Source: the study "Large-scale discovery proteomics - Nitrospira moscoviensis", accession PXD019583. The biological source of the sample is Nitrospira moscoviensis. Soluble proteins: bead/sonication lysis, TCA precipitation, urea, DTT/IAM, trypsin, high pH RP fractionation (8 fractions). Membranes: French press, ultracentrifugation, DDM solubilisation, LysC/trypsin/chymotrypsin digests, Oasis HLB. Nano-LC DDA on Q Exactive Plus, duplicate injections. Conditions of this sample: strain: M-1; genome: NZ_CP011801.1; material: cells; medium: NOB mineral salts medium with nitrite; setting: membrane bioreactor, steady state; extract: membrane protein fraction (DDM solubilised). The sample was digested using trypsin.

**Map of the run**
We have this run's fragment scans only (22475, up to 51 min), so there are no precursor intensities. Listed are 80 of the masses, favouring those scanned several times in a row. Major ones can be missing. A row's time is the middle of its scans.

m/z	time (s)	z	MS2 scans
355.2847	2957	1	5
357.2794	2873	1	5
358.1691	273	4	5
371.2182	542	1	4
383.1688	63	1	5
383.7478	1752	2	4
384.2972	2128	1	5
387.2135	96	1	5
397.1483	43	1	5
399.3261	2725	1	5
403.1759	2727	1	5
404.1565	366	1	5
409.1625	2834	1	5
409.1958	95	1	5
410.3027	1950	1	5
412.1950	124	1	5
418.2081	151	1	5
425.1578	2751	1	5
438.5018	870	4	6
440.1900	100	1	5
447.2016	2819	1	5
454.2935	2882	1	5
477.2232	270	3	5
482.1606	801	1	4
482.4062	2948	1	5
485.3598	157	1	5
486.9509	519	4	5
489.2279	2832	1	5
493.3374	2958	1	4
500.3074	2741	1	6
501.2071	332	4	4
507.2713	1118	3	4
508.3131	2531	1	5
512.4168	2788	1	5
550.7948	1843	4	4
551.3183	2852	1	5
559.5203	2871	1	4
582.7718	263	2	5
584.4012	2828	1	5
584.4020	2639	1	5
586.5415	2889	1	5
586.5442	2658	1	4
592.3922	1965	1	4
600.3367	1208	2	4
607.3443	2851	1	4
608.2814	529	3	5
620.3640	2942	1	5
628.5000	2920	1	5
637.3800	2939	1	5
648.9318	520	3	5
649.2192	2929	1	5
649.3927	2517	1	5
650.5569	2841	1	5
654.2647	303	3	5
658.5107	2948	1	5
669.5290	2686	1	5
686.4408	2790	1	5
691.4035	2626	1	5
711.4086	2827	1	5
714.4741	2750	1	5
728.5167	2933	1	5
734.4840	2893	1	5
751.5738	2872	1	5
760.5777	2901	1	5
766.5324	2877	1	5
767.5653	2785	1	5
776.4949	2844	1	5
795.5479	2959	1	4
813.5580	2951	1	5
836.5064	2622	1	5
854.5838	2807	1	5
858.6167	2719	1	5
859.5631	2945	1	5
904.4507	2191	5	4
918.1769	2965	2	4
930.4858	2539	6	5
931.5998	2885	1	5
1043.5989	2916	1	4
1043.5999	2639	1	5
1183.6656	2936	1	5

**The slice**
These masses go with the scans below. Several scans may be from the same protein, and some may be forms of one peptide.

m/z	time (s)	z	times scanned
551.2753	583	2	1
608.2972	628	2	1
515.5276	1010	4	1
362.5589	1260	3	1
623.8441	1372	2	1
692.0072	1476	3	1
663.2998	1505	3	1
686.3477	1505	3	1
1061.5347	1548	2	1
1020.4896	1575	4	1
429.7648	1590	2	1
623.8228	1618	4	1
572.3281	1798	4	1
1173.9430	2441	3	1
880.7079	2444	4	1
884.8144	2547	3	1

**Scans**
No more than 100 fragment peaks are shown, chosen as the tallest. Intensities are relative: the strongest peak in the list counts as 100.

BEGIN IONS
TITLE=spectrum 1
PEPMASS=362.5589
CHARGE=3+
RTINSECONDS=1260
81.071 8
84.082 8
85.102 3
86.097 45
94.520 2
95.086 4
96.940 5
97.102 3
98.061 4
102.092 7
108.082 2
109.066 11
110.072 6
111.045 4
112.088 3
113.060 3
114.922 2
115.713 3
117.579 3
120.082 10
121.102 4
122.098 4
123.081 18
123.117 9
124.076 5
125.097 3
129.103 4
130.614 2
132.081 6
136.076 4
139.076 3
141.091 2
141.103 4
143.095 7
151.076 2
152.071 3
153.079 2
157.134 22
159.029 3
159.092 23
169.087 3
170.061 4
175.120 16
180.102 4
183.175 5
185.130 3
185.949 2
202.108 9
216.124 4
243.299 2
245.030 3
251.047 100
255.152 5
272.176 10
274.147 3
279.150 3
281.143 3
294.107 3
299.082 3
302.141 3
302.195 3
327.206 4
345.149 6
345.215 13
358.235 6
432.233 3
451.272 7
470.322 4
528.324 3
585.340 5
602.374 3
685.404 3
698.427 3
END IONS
Possible sequences:
  ALWIGTLRR (60%)
Peak labels: imm(L/I) = 86.097 | imm(R-17) = 112.088 | a2 = 157.134 | imm(W) = 159.092 | y1 = 175.120 | b2 = 185.130 | y6(2+) = 358.235 | y7(2+) = 451.272 | y4-17 = 528.324 | y5-17 = 585.340 | y5 = 602.374 | y6-17 = 698.427

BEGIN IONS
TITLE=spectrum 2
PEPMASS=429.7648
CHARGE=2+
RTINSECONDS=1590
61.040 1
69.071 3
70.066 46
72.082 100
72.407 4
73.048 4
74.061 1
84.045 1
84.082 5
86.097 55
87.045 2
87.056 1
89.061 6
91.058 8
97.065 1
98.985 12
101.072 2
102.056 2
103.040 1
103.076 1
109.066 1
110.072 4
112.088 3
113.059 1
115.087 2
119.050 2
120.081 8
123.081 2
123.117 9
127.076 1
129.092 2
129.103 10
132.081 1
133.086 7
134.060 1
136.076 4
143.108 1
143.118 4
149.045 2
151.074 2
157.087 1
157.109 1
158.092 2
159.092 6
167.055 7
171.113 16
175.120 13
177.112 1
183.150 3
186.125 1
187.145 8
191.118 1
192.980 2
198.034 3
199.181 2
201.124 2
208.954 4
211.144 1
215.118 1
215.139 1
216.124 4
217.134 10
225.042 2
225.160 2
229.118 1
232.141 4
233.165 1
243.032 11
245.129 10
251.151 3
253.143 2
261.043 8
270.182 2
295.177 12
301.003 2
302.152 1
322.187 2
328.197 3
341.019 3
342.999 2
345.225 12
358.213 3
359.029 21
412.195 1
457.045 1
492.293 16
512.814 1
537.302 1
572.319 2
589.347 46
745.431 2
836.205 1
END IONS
Possible sequences:
  LGVPFLGR (99%)
Peak labels: imm(P) = 70.066 | imm(V) = 72.082 | imm(L/I) = 86.097 | imm(R-17) = 112.088 | imm(F) = 120.081 | a2 = 143.118 | y1-18 = 157.109 | y1-17 = 158.092 | b2 = 171.113 | y1 = 175.120 | internal PF-28 = 217.134 | y2 = 232.141 | internal PF = 245.129 | b3 = 270.182 | y5(2+) = 295.177 | y3-17 = 328.197 | y3 = 345.225 | internal PFL = 358.213 | y4 = 492.293 | y5-17 = 572.319 | y5 = 589.347 | y7 = 745.431

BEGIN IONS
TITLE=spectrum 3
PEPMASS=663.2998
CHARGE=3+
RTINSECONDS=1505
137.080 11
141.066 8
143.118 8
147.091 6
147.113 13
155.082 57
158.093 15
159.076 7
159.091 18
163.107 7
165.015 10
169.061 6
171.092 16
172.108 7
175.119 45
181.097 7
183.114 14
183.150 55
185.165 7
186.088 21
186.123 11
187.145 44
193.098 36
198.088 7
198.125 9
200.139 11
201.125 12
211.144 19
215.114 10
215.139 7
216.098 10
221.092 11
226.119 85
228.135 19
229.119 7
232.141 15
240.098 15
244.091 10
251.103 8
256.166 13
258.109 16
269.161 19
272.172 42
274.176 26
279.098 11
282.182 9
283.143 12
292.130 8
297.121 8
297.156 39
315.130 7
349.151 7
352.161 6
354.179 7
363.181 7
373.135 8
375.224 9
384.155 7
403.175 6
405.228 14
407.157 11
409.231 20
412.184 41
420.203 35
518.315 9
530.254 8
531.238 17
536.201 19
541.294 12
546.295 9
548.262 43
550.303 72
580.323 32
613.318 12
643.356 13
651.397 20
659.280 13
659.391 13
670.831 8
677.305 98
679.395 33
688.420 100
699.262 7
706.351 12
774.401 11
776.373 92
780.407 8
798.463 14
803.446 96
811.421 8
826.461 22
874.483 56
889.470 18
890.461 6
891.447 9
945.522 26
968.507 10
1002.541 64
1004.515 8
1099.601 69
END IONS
Possible sequences:
  YDQEYTNANIVEQGMGR (99%)
Peak labels: y1-17 = 158.093 | y1 = 175.119 | y2-17 = 215.114 | y2 = 232.141 | a2 = 251.103 | b2 = 279.098 | internal EQG-18 = 297.121 | internal EQG = 315.130 | y3 = 363.181 | internal DQE = 373.135 | y4-17 = 403.175 | b3 = 407.157 | y4 = 420.203 | y5-17 = 531.238 | b4 = 536.201 | y5 = 548.262 | y6 = 677.305 | b5 = 699.262 | y7 = 776.373

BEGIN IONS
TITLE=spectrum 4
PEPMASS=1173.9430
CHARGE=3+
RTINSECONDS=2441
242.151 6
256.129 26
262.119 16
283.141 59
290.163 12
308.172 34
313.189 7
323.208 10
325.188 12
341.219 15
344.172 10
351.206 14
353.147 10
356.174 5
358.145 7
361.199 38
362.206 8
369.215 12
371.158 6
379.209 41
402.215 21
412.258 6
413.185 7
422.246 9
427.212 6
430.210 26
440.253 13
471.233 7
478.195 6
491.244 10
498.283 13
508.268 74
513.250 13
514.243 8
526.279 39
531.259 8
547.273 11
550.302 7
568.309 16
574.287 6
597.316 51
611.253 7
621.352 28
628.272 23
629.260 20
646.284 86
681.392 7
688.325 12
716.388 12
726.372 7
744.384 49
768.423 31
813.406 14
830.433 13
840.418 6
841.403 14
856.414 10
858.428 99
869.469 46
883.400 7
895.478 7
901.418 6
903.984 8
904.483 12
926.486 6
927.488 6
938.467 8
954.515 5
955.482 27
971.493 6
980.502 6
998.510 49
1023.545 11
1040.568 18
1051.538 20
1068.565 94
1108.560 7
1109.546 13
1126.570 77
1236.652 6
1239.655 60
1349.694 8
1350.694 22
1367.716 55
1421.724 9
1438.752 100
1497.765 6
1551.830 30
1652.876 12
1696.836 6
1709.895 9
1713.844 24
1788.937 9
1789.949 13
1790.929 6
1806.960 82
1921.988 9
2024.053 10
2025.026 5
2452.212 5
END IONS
Possible sequences:
  GLHAFAFNPIPANFTDPGTIAQLQETFIFWR (90%)
Peak labels: internal QL = 242.151 | internal PGT = 256.129 | internal FN = 262.119 | internal PAN = 283.141 | b3-18 = 290.163 | b3 = 308.172 | internal IAQ = 313.189 | internal NPI = 325.188 | y2-17 = 344.172 | internal HAF = 356.174 | y2 = 361.199 | internal TFI = 362.206 | internal PGTI = 369.215 | internal TDPG = 371.158 | b4 = 379.209 | internal HAFA = 427.212 | internal AFNP = 430.210 | internal PGTIA = 440.253 | internal NFTD = 478.195 | y3-17 = 491.244 | a5 = 498.283 | y3 = 508.268 | b5 = 526.279 | internal PANFT = 531.259 | internal PGTIAQ = 568.309 | b6 = 597.316 | y4 = 621.352 | internal PANFTD = 646.284 | a7 = 716.388 | b7-18 = 726.372 | b7 = 744.384 | y5 = 768.423 | a8 = 830.433 | b8-18 = 840.418 | b8-17 = 841.403 | b8 = 858.428 | y6 = 869.469 | y15(2+) = 903.984 | y15(2+) 13C = 904.483 | a9 = 927.488 | b9 = 955.482 | y7-18 = 980.502 | y7 = 998.510 | a10 = 1040.568 | b10-17 = 1051.538 | b10 = 1068.565 | y8-18 = 1108.560 | y8-17 = 1109.546 | y8 = 1126.570 | b12 = 1236.652 | y9 = 1239.655 | y10-18 = 1349.694 | b13 = 1350.694 | y10 = 1367.716 | y11-17 = 1421.724 | y11 = 1438.752 | b14 = 1497.765 | y12 = 1551.830 | y13 = 1652.876 | y14 = 1709.895 | b16 = 1713.844 | y15-18 = 1788.937 | y15-18 13C = 1789.949 | y15 = 1806.960 | y16 = 1921.988

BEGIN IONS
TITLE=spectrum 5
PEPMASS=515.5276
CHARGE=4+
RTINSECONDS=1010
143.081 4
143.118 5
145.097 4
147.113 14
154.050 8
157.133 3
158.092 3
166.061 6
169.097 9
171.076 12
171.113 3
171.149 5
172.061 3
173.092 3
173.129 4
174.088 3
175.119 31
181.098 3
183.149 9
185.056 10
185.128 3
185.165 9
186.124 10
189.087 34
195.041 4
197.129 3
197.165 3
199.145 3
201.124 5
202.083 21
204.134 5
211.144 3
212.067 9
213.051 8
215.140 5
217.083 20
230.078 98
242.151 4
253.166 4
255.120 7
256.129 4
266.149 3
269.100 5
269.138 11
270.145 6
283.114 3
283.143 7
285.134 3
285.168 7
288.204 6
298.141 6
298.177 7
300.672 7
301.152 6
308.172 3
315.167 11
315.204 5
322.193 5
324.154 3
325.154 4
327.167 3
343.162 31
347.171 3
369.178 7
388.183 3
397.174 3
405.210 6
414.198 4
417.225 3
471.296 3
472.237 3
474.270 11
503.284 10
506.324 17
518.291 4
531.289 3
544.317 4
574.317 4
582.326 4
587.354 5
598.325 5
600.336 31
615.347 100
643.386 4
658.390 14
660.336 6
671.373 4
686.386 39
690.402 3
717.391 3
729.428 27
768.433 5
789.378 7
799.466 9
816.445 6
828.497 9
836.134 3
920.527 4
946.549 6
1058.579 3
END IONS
Possible sequences:
  SEEPIELRTVHPAPPASTK (90%)
Peak labels: y1 = 147.113 | a2 = 189.087 | b2 = 217.083 | y6(2+) = 300.672 | y5 = 503.284 | y6-18 = 582.326 | y6 = 600.336 | y7 = 671.373 | y8 = 768.433

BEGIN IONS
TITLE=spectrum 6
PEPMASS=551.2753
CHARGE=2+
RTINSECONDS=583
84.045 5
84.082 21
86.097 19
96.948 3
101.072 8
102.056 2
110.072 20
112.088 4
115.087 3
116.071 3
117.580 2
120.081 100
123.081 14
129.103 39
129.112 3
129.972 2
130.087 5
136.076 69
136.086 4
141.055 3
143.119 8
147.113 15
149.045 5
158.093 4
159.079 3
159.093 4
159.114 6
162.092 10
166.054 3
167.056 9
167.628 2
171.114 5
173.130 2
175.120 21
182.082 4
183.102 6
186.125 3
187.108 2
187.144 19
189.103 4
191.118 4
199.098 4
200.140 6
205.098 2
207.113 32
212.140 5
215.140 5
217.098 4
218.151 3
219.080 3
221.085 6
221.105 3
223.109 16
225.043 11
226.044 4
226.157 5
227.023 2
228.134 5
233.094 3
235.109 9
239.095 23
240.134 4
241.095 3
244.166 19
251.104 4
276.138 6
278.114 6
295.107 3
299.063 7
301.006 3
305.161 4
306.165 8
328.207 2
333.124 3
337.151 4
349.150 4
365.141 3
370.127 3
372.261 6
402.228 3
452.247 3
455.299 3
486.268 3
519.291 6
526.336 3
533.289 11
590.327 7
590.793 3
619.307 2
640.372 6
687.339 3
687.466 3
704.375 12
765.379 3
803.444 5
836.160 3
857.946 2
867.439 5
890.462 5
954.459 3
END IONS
Possible sequences:
  FSYNAM[+15.9949]KPK (99%)
Peak labels: imm(K-17) = 84.082 | imm(F) = 120.081 | y1-18 = 129.103 | y1-17 = 130.087 | imm(Y) = 136.076 | y1 = 147.113 | a2 = 207.113 | b2-18 = 217.098 | y2-18 = 226.157 | b2 = 235.109 | y2 = 244.166 | internal NAM[+15.9949] = 333.124 | internal YNA = 349.150 | y3 = 372.261 | y4-64 = 455.299 | y4 = 519.291 | y5-64 = 526.336 | y5 = 590.327 | y6-17 = 687.339 | y6 = 704.375 | y7-64 = 803.444 | y7 = 867.439 | y8 = 954.459

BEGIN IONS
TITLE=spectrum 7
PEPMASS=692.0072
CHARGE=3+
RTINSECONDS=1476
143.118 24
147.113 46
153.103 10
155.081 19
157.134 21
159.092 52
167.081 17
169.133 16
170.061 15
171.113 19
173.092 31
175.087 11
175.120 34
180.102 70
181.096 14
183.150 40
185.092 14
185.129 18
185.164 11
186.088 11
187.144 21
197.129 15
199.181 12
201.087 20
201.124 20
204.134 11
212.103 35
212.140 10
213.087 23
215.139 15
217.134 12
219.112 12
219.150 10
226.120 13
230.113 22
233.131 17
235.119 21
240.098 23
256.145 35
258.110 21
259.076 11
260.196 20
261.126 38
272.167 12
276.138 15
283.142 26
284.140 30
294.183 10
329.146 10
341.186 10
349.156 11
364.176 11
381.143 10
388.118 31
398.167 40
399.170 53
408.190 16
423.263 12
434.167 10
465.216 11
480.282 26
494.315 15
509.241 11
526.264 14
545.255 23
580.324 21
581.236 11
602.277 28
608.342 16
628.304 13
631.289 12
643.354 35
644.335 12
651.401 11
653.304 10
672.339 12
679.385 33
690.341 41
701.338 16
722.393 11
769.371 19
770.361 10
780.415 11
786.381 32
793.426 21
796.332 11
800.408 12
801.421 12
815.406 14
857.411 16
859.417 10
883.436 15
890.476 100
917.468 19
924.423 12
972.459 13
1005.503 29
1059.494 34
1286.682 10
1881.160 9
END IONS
Possible sequences:
  LM[+15.9949]KPN[+0.9840]ANPWDPNAQGYLK (90%)
  LM[+15.9949]KPNAN[+0.9840]PWDPNAQGYLK (5%)
Positional isomers that this scan does not fully resolve.
Peak labels for the first candidate: y1 = 147.113 | imm(W) = 159.092 | b2-64 = 197.129 | a2 = 233.131 | y2 = 260.196 | b2 = 261.126 | internal ANP = 283.142 | internal KPN[+0.9840] = 341.186 | internal PN[+0.9840]AN = 398.167 | internal PWD = 399.170 | y3 = 423.263 | y4 = 480.282 | b9-18(2+) = 526.264 | y5 = 608.342 | internal PNAQGY = 631.289 | b6 = 672.339 | y6 = 679.385 | b7 = 786.381 | y7 = 793.426 | b8 = 883.436 | y8 = 890.476 | y17-17(2+) = 972.459 | y9 = 1005.503

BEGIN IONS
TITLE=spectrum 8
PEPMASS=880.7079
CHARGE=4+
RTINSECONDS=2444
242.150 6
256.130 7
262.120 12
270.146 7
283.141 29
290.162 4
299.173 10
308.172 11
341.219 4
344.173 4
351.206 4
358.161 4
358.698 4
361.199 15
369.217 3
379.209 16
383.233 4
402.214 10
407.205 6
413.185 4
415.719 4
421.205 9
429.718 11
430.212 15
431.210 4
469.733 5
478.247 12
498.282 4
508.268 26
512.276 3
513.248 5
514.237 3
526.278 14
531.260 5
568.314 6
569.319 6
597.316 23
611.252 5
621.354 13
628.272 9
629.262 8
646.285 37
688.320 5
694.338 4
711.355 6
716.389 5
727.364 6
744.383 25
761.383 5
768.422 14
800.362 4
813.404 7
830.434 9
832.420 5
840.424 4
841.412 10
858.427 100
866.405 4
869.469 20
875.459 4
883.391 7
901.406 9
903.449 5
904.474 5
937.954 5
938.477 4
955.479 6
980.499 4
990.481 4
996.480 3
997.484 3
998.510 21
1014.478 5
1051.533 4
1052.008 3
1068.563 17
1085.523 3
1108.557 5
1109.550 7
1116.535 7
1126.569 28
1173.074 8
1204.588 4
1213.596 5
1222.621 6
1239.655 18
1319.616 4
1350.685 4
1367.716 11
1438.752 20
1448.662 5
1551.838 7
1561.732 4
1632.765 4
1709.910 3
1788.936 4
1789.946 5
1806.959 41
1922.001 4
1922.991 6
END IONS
The same neutral mass as scan 4, in a different charge state and at about the same time. Shared peaks include scan 4's y8, y9, y10, y11, y12, y14, y15 and y16.
Possible sequences:
  GLHAFAFNPIPANFTDPGTIAQLQETFIFWR (99%)
Peak labels: internal QL = 242.150 | internal PGT = 256.130 | internal FN = 262.120 | internal PAN = 283.141 | b3-18 = 290.162 | b3 = 308.172 | y2-17 = 344.173 | y2 = 361.199 | internal PGTI = 369.217 | b4 = 379.209 | b8-17(2+) = 421.205 | b8(2+) = 429.718 | internal AFNP = 430.212 | b9-17(2+) = 469.733 | b9(2+) = 478.247 | a5 = 498.282 | y3 = 508.268 | b5 = 526.278 | internal PANFT = 531.260 | internal PGTIAQ = 568.314 | a6 = 569.319 | b6 = 597.316 | y4 = 621.354 | internal PANFTD = 646.285 | a7 = 716.389 | b7 = 744.383 | y5 = 768.422 | a8 = 830.434 | b8-18 = 840.424 | b8 = 858.427 | y6 = 869.469 | b9 = 955.479 | y7-18 = 980.499 | y7 = 998.510 | b10-17 = 1051.533 | b10 = 1068.563 | y8-18 = 1108.557 | y8-17 = 1109.550 | y8 = 1126.569 | y9-17 = 1222.621 | y9 = 1239.655 | b13 = 1350.685 | y10 = 1367.716 | y11 = 1438.752 | y12 = 1551.838 | y14 = 1709.910 | y15-18 = 1788.936 | y15-17 = 1789.946 | y15 = 1806.959 | y16 = 1922.001 | y16 13C = 1922.991

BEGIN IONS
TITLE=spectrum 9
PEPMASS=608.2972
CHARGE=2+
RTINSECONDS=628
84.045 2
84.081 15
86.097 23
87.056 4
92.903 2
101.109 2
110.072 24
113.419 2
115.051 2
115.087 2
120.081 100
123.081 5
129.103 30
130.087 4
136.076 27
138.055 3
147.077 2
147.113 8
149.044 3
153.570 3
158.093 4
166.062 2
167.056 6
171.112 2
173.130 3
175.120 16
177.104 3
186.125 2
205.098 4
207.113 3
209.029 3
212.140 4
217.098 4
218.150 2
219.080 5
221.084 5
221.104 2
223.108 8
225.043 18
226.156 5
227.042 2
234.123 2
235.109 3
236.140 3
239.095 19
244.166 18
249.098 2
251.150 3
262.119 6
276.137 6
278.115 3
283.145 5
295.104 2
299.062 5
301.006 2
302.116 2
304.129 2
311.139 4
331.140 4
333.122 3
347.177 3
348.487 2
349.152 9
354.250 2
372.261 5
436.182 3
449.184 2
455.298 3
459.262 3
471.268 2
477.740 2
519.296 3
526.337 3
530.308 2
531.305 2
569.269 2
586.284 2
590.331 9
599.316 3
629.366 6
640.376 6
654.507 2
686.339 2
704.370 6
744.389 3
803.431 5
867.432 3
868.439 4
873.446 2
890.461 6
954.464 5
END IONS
Compared with scan 6, the neutral mass is about 114.04 Da heavier. Recurring here: scan 6's y1, y2, y3, y4, y5, y6, y7 and y8. Shifted by that mass: scan 6's b2 to 349.152 (b4 here).
Possible sequences:
  GGFSYNAM[+15.9949]KPK (99%)
Peak labels: imm(K-17) = 84.081 | a2 = 87.056 | imm(K) = 101.109 | b2 = 115.051 | imm(F) = 120.081 | y1-18 = 129.103 | y1-17 = 130.087 | imm(Y) = 136.076 | y1 = 147.113 | y2-18 = 226.156 | a3 = 234.123 | y2 = 244.166 | b3 = 262.119 | b4-18 = 331.140 | internal NAM[+15.9949] = 333.122 | internal AM[+15.9949]K = 347.177 | b4 = 349.152 | y3-18 = 354.250 | y3 = 372.261 | internal SYNA = 436.182 | y4-64 = 455.298 | y8(2+) = 477.740 | y4 = 519.296 | y5-64 = 526.337 | y5 = 590.331 | y6-64 = 640.376 | y6 = 704.370 | y7 = 867.432 | y7 13C = 868.439 | y8 = 954.464

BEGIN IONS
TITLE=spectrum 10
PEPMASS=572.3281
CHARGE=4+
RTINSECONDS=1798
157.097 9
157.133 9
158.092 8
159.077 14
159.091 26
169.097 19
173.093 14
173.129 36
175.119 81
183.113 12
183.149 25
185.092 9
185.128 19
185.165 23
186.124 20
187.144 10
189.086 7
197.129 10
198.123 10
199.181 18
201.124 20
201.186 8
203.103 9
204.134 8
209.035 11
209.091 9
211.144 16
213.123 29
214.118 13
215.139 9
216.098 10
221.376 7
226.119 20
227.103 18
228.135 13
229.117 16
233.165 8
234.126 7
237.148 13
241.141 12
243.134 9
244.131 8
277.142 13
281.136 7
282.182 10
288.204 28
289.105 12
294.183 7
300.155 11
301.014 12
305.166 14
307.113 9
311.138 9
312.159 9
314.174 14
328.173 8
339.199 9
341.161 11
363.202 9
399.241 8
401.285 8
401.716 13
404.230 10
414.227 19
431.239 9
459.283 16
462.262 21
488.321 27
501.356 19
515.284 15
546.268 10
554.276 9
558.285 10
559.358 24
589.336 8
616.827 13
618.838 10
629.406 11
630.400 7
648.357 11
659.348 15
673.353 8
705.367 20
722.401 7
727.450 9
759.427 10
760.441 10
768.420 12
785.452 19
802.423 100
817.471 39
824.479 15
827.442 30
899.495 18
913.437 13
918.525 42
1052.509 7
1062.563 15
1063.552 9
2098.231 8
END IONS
Possible sequences:
  FKQPILNVLDAQTGMNKVLR as its M+1 isotope (98%)
Peak labels: y1-17 = 158.092 | y1 = 175.119 | y2 = 288.204 | b3 = 404.230 | y9-17(2+) = 515.284 | y11(2+) = 616.827 | y5 = 629.406 | b6 = 727.450 | y6 = 760.441 | y7 = 817.471 | b7-17 = 824.479 | y8 = 918.525

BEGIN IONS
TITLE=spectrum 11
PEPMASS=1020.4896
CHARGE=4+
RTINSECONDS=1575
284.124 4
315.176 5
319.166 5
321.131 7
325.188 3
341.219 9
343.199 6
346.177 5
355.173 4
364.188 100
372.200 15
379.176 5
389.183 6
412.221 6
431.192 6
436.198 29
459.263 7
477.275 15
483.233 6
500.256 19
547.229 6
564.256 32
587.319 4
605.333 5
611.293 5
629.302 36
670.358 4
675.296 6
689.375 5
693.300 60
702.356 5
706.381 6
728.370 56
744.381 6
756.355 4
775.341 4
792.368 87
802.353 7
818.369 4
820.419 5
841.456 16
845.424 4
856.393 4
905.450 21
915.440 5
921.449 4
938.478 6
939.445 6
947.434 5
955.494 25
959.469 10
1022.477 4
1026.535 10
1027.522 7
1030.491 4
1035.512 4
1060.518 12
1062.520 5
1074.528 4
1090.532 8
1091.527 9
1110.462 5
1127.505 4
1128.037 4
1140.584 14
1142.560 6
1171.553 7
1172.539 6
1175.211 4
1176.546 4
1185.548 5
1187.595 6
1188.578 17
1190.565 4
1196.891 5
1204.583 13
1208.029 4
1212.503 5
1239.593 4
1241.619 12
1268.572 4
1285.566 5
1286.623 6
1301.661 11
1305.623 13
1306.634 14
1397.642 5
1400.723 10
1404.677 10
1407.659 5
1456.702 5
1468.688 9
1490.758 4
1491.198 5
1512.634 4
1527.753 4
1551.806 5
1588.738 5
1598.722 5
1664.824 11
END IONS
Possible sequences:
  TYVLQTSQNPYRVNPEGKYDQEYTNANIVEQGM[+15.9949]GR (99%)
Peak labels: internal PEG = 284.124 | y3-64 = 315.176 | internal LQT-18 = 325.188 | internal VLQ = 341.219 | internal LQT = 343.199 | b3-18 = 346.177 | b3 = 364.188 | y4-64 = 372.200 | y3 = 379.176 | internal PEGK = 412.221 | internal TSQN = 431.192 | y4 = 436.198 | b4-18 = 459.263 | b4 = 477.275 | y5-64 = 500.256 | y5-17 = 547.229 | y5 = 564.256 | b5-18 = 587.319 | b5 = 605.333 | y6-64 = 629.302 | y6-18 = 675.296 | y6 = 693.300 | b6 = 706.381 | y7-64 = 728.370 | y7-17 = 775.341 | y7 = 792.368 | y8-64 = 841.456 | y8 = 905.450 | y9-64 = 955.494 | y10-64 = 1026.535 | b9 = 1035.512 | y10 = 1090.532 | y10 13C = 1091.527 | y11-64 = 1140.584 | y11 = 1204.583 | b21(2+) = 1241.619 | y12 = 1305.623 | y12 13C = 1306.634 | y13 = 1468.688 | b14 = 1664.824

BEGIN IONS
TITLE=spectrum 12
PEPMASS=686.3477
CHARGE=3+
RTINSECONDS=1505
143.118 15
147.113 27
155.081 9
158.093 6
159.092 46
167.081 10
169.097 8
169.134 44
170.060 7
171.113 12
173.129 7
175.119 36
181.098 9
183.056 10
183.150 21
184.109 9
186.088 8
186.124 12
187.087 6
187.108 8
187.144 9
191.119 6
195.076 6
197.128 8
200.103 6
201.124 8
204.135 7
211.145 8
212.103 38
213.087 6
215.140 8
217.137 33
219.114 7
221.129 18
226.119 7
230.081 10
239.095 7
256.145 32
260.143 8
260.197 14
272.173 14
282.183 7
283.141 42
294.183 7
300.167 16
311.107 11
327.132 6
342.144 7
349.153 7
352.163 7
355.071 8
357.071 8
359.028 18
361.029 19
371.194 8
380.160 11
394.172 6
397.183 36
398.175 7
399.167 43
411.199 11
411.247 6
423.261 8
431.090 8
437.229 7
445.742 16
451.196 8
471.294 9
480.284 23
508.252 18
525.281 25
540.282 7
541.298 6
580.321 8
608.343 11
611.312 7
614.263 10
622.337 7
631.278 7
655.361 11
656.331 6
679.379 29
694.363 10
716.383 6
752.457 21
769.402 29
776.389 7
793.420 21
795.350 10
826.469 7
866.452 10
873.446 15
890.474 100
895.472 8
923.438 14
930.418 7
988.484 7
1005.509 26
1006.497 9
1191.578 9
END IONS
Against scan 7, this peptide measures about 16.98 Da lighter. Shared peaks include that scan's y2, y3, y4, y5, y6, y7, y8 and y9. Shifted by that mass: that scan's b6 to 655.361, b7 to 769.402, b8 to 866.452.
Possible sequences:
  LMKPNANPWDPNAQGYLK (99%)
Peak labels: y1 = 147.113 | imm(W) = 159.092 | a2 = 217.137 | y2 = 260.197 | internal PNA = 283.141 | internal DPN = 327.132 | internal QGY = 349.153 | internal PNAN = 397.183 | internal PWD = 399.167 | internal PNAQ = 411.199 | y3 = 423.261 | y8-17(2+) = 437.229 | y8(2+) = 445.742 | y4 = 480.284 | y5 = 608.343 | b6 = 655.361 | y6 = 679.379 | b7 = 769.402 | y7-17 = 776.389 | y7 = 793.420 | b8 = 866.452 | y8-17 = 873.446 | y8 = 890.474 | y9-17 = 988.484 | y9 = 1005.509 | y10 = 1191.578

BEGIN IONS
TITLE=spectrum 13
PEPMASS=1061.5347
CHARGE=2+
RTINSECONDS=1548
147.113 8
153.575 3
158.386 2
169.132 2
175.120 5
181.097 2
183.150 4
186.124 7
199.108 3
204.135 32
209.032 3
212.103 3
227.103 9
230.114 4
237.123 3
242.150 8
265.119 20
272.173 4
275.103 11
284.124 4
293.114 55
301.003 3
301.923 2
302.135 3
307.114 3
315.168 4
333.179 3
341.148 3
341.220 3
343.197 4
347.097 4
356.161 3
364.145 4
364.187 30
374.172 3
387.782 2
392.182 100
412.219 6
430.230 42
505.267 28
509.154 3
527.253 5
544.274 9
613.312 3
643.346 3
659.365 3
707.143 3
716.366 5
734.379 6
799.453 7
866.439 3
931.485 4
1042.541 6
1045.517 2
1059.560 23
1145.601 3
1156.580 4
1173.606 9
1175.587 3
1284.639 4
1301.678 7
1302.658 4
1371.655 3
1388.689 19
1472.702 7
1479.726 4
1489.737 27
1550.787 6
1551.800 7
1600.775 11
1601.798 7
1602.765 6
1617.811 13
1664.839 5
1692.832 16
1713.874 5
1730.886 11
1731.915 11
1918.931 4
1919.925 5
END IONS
Possible sequences:
  [+27.9949]-TYVLQTSQNPYRVNPEGK (90%)
Peak labels: y1 = 147.113 | y2-18 = 186.124 | internal PE-28 = 199.108 | y2 = 204.135 | internal NP = 212.103 | internal PE = 227.103 | internal QT = 230.114 | internal LQ = 242.150 | a2 = 265.119 | b2-18 = 275.103 | internal PEG = 284.124 | b2 = 293.114 | y3-18 = 315.168 | y3 = 333.179 | internal NPE = 341.148 | internal VLQ = 341.220 | internal LQT = 343.197 | a3 = 364.187 | b3-18 = 374.172 | b3 = 392.182 | y4-18 = 412.219 | y4 = 430.230 | b4 = 505.267 | y5-17 = 527.253 | y5 = 544.274 | y6 = 643.346 | b6-18 = 716.366 | b6 = 734.379 | y7 = 799.453 | y9-17 = 1042.541 | y9 = 1059.560 | y10-17 = 1156.580 | y10 = 1173.606 | y11-17 = 1284.639 | y12-17 = 1371.655 | y12 = 1388.689 | y13-17 = 1472.702 | b12 = 1479.726 | y13 = 1489.737 | y14-17 = 1600.775 | y14 = 1617.811 | a14 = 1664.839 | b14 = 1692.832 | y15-17 = 1713.874 | y15 = 1730.886 | b16 = 1918.931 | b16 13C = 1919.925

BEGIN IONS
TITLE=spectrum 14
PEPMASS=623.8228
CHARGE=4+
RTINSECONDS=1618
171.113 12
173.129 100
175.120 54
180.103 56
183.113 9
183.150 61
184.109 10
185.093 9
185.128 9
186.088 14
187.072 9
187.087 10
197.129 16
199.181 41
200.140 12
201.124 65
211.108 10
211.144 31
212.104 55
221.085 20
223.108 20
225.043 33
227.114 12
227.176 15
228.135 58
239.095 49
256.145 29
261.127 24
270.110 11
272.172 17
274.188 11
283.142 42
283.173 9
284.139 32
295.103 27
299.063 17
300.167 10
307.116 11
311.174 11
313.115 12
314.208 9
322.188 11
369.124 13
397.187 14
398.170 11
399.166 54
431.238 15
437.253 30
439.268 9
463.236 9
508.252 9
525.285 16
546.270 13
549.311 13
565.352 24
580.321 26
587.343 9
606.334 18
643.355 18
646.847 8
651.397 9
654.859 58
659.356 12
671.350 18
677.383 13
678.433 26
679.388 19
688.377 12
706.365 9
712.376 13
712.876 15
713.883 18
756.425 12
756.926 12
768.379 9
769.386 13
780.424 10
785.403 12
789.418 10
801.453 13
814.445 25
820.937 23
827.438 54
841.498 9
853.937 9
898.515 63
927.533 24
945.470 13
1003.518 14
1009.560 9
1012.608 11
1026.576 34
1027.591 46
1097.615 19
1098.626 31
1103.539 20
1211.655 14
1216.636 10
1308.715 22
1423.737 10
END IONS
Possible sequences:
  LM[+15.9949]KPNANPWDPNAQGYLKYVR as its M+1 isotope (99%)
Peak labels: y1 = 175.120 | b2-64 = 197.129 | b2 = 261.127 | y2 = 274.188 | internal PNA = 283.142 | y4(2+) = 283.173 | internal PNAN = 397.187 | internal DPNA = 398.170 | internal PWD = 399.166 | y3 = 437.253 | y9(2+) = 549.311 | y4 = 565.352 | y10(2+) = 606.334 | y11(2+) = 654.859 | b6 = 671.350 | y5 = 678.433 | y12(2+) = 712.376 | y12(2+) 13C = 712.876 | b7-17 = 768.379 | b7-17 13C = 769.386 | b7 = 785.403 | y6 = 841.498 | y14(2+) = 853.937 | y7 = 898.515 | y8-17 = 1009.560 | y8 = 1026.576 | y9 = 1097.615 | y9 13C = 1098.626 | y10 = 1211.655 | y11 = 1308.715 | y12 = 1423.737

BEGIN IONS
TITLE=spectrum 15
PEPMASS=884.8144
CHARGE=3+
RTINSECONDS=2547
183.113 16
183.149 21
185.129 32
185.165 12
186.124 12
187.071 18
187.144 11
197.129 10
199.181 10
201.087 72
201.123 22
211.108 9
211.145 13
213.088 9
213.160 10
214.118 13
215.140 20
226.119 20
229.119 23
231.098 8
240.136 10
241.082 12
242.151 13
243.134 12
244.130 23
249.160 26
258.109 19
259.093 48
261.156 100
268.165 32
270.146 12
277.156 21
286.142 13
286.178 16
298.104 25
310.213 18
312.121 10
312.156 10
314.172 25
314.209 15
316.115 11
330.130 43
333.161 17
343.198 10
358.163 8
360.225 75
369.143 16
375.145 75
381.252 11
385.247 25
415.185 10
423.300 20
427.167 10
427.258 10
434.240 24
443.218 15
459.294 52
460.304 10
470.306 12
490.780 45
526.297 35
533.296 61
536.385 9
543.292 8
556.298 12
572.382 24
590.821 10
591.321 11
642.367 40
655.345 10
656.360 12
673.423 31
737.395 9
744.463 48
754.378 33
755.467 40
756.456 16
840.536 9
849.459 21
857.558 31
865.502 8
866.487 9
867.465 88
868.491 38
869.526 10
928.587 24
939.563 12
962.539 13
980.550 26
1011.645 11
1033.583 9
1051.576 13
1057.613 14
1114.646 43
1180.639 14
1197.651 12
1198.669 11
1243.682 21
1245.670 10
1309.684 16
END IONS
Possible sequences: none found

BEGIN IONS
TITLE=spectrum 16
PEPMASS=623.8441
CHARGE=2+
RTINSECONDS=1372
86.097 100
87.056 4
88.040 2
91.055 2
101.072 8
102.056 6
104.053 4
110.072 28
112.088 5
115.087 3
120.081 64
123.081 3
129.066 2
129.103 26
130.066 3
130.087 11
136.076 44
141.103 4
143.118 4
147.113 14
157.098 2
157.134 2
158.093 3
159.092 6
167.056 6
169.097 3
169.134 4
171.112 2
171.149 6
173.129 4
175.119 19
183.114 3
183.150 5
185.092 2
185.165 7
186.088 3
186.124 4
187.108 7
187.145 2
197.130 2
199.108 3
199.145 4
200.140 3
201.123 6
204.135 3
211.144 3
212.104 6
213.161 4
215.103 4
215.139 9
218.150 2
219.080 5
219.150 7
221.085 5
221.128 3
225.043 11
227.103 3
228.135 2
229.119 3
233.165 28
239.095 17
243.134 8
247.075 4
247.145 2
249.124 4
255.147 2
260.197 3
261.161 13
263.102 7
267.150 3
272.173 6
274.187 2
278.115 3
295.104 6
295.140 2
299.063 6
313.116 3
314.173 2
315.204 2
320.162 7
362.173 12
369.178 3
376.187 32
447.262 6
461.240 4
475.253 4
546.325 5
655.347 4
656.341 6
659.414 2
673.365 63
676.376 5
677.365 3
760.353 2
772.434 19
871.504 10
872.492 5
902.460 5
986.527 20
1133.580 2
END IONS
Possible sequences:
  IFDVVPSNTVR (99%)
Peak labels: imm(L/I) = 86.097 | imm(N) = 87.056 | imm(D) = 88.040 | imm(R-17) = 112.088 | imm(F) = 120.081 | internal PS-28 = 157.098 | y1-17 = 158.093 | internal VP-28 = 169.134 | internal VV-28 = 171.149 | internal TV-28 = 173.129 | y1 = 175.119 | internal TV-18 = 183.114 | internal PS = 185.092 | internal DV-28 = 187.108 | internal VP = 197.130 | internal VV = 199.145 | internal TV = 201.123 | internal DV = 215.103 | a2 = 233.165 | b2 = 261.161 | internal FD = 263.102 | y2 = 274.187 | internal DVV = 314.173 | internal FDV = 362.173 | b3 = 376.187 | a4 = 447.262 | internal FDVV = 461.240 | b4 = 475.253 | y6-18 = 655.347 | y6-17 = 656.341 | y6 = 673.365 | y7 = 772.434 | y8 = 871.504 | y9 = 986.527

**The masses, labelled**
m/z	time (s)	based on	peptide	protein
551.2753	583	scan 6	FSYNAM[+15.9949]KPK	Putative monohem cytochrome c (A0A0K2GGE8)
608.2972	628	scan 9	GGFSYNAM[+15.9949]KPK	Putative monohem cytochrome c (A0A0K2GGE8)
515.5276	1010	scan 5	SEEPIELRTVHPAPPASTK	Putative monohem cytochrome c (A0A0K2GGE8)
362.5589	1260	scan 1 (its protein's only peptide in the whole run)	ALWIGTLRR (uncertain)	HEAT repeat domain-containing protein (A0A0K2G7I7), if the peptide is right (rests on one peptide)
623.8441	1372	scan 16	IFDVVPSNTVR	Putative monohem cytochrome c (A0A0K2GGE8)
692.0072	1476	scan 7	LM[+15.9949]KPN[+0.9840]ANPWDPNAQGYLK (site uncertain)	Putative monohem cytochrome c (A0A0K2GGE8)
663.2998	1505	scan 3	YDQEYTNANIVEQGMGR	Putative monohem cytochrome c (A0A0K2GGE8)
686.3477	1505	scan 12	LMKPNANPWDPNAQGYLK	Putative monohem cytochrome c (A0A0K2GGE8)
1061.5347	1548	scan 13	[+27.9949]-TYVLQTSQNPYRVNPEGK	Putative monohem cytochrome c (A0A0K2GGE8)
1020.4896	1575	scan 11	TYVLQTSQNPYRVNPEGKYDQEYTNANIVEQGM[+15.9949]GR	Putative monohem cytochrome c (A0A0K2GGE8)
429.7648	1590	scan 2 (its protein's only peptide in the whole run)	LGVPFLGR	mrp (rests on one peptide)
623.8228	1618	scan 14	LM[+15.9949]KPNANPWDPNAQGYLKYVR as its M+1 isotope	Putative monohem cytochrome c (A0A0K2GGE8)
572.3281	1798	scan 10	FKQPILNVLDAQTGMNKVLR as its M+1 isotope	Putative monohem cytochrome c (A0A0K2GGE8)
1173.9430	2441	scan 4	GLHAFAFNPIPANFTDPGTIAQLQETFIFWR	Putative monohem cytochrome c (A0A0K2GGE8)
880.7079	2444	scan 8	GLHAFAFNPIPANFTDPGTIAQLQETFIFWR	Putative monohem cytochrome c (A0A0K2GGE8)
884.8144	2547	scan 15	unknown	-

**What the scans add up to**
- Scans 3, 4, 5, 6, 7, 8, 9, 10, 11, 12, 13, 14 and 16: 11 peptides of Putative monohem cytochrome c (NITMOv2_3641, A0A0K2GGE8). These scans cover residues 23-33, 123-142, 154-183, 188-243 and 265-295 of its 345 residues.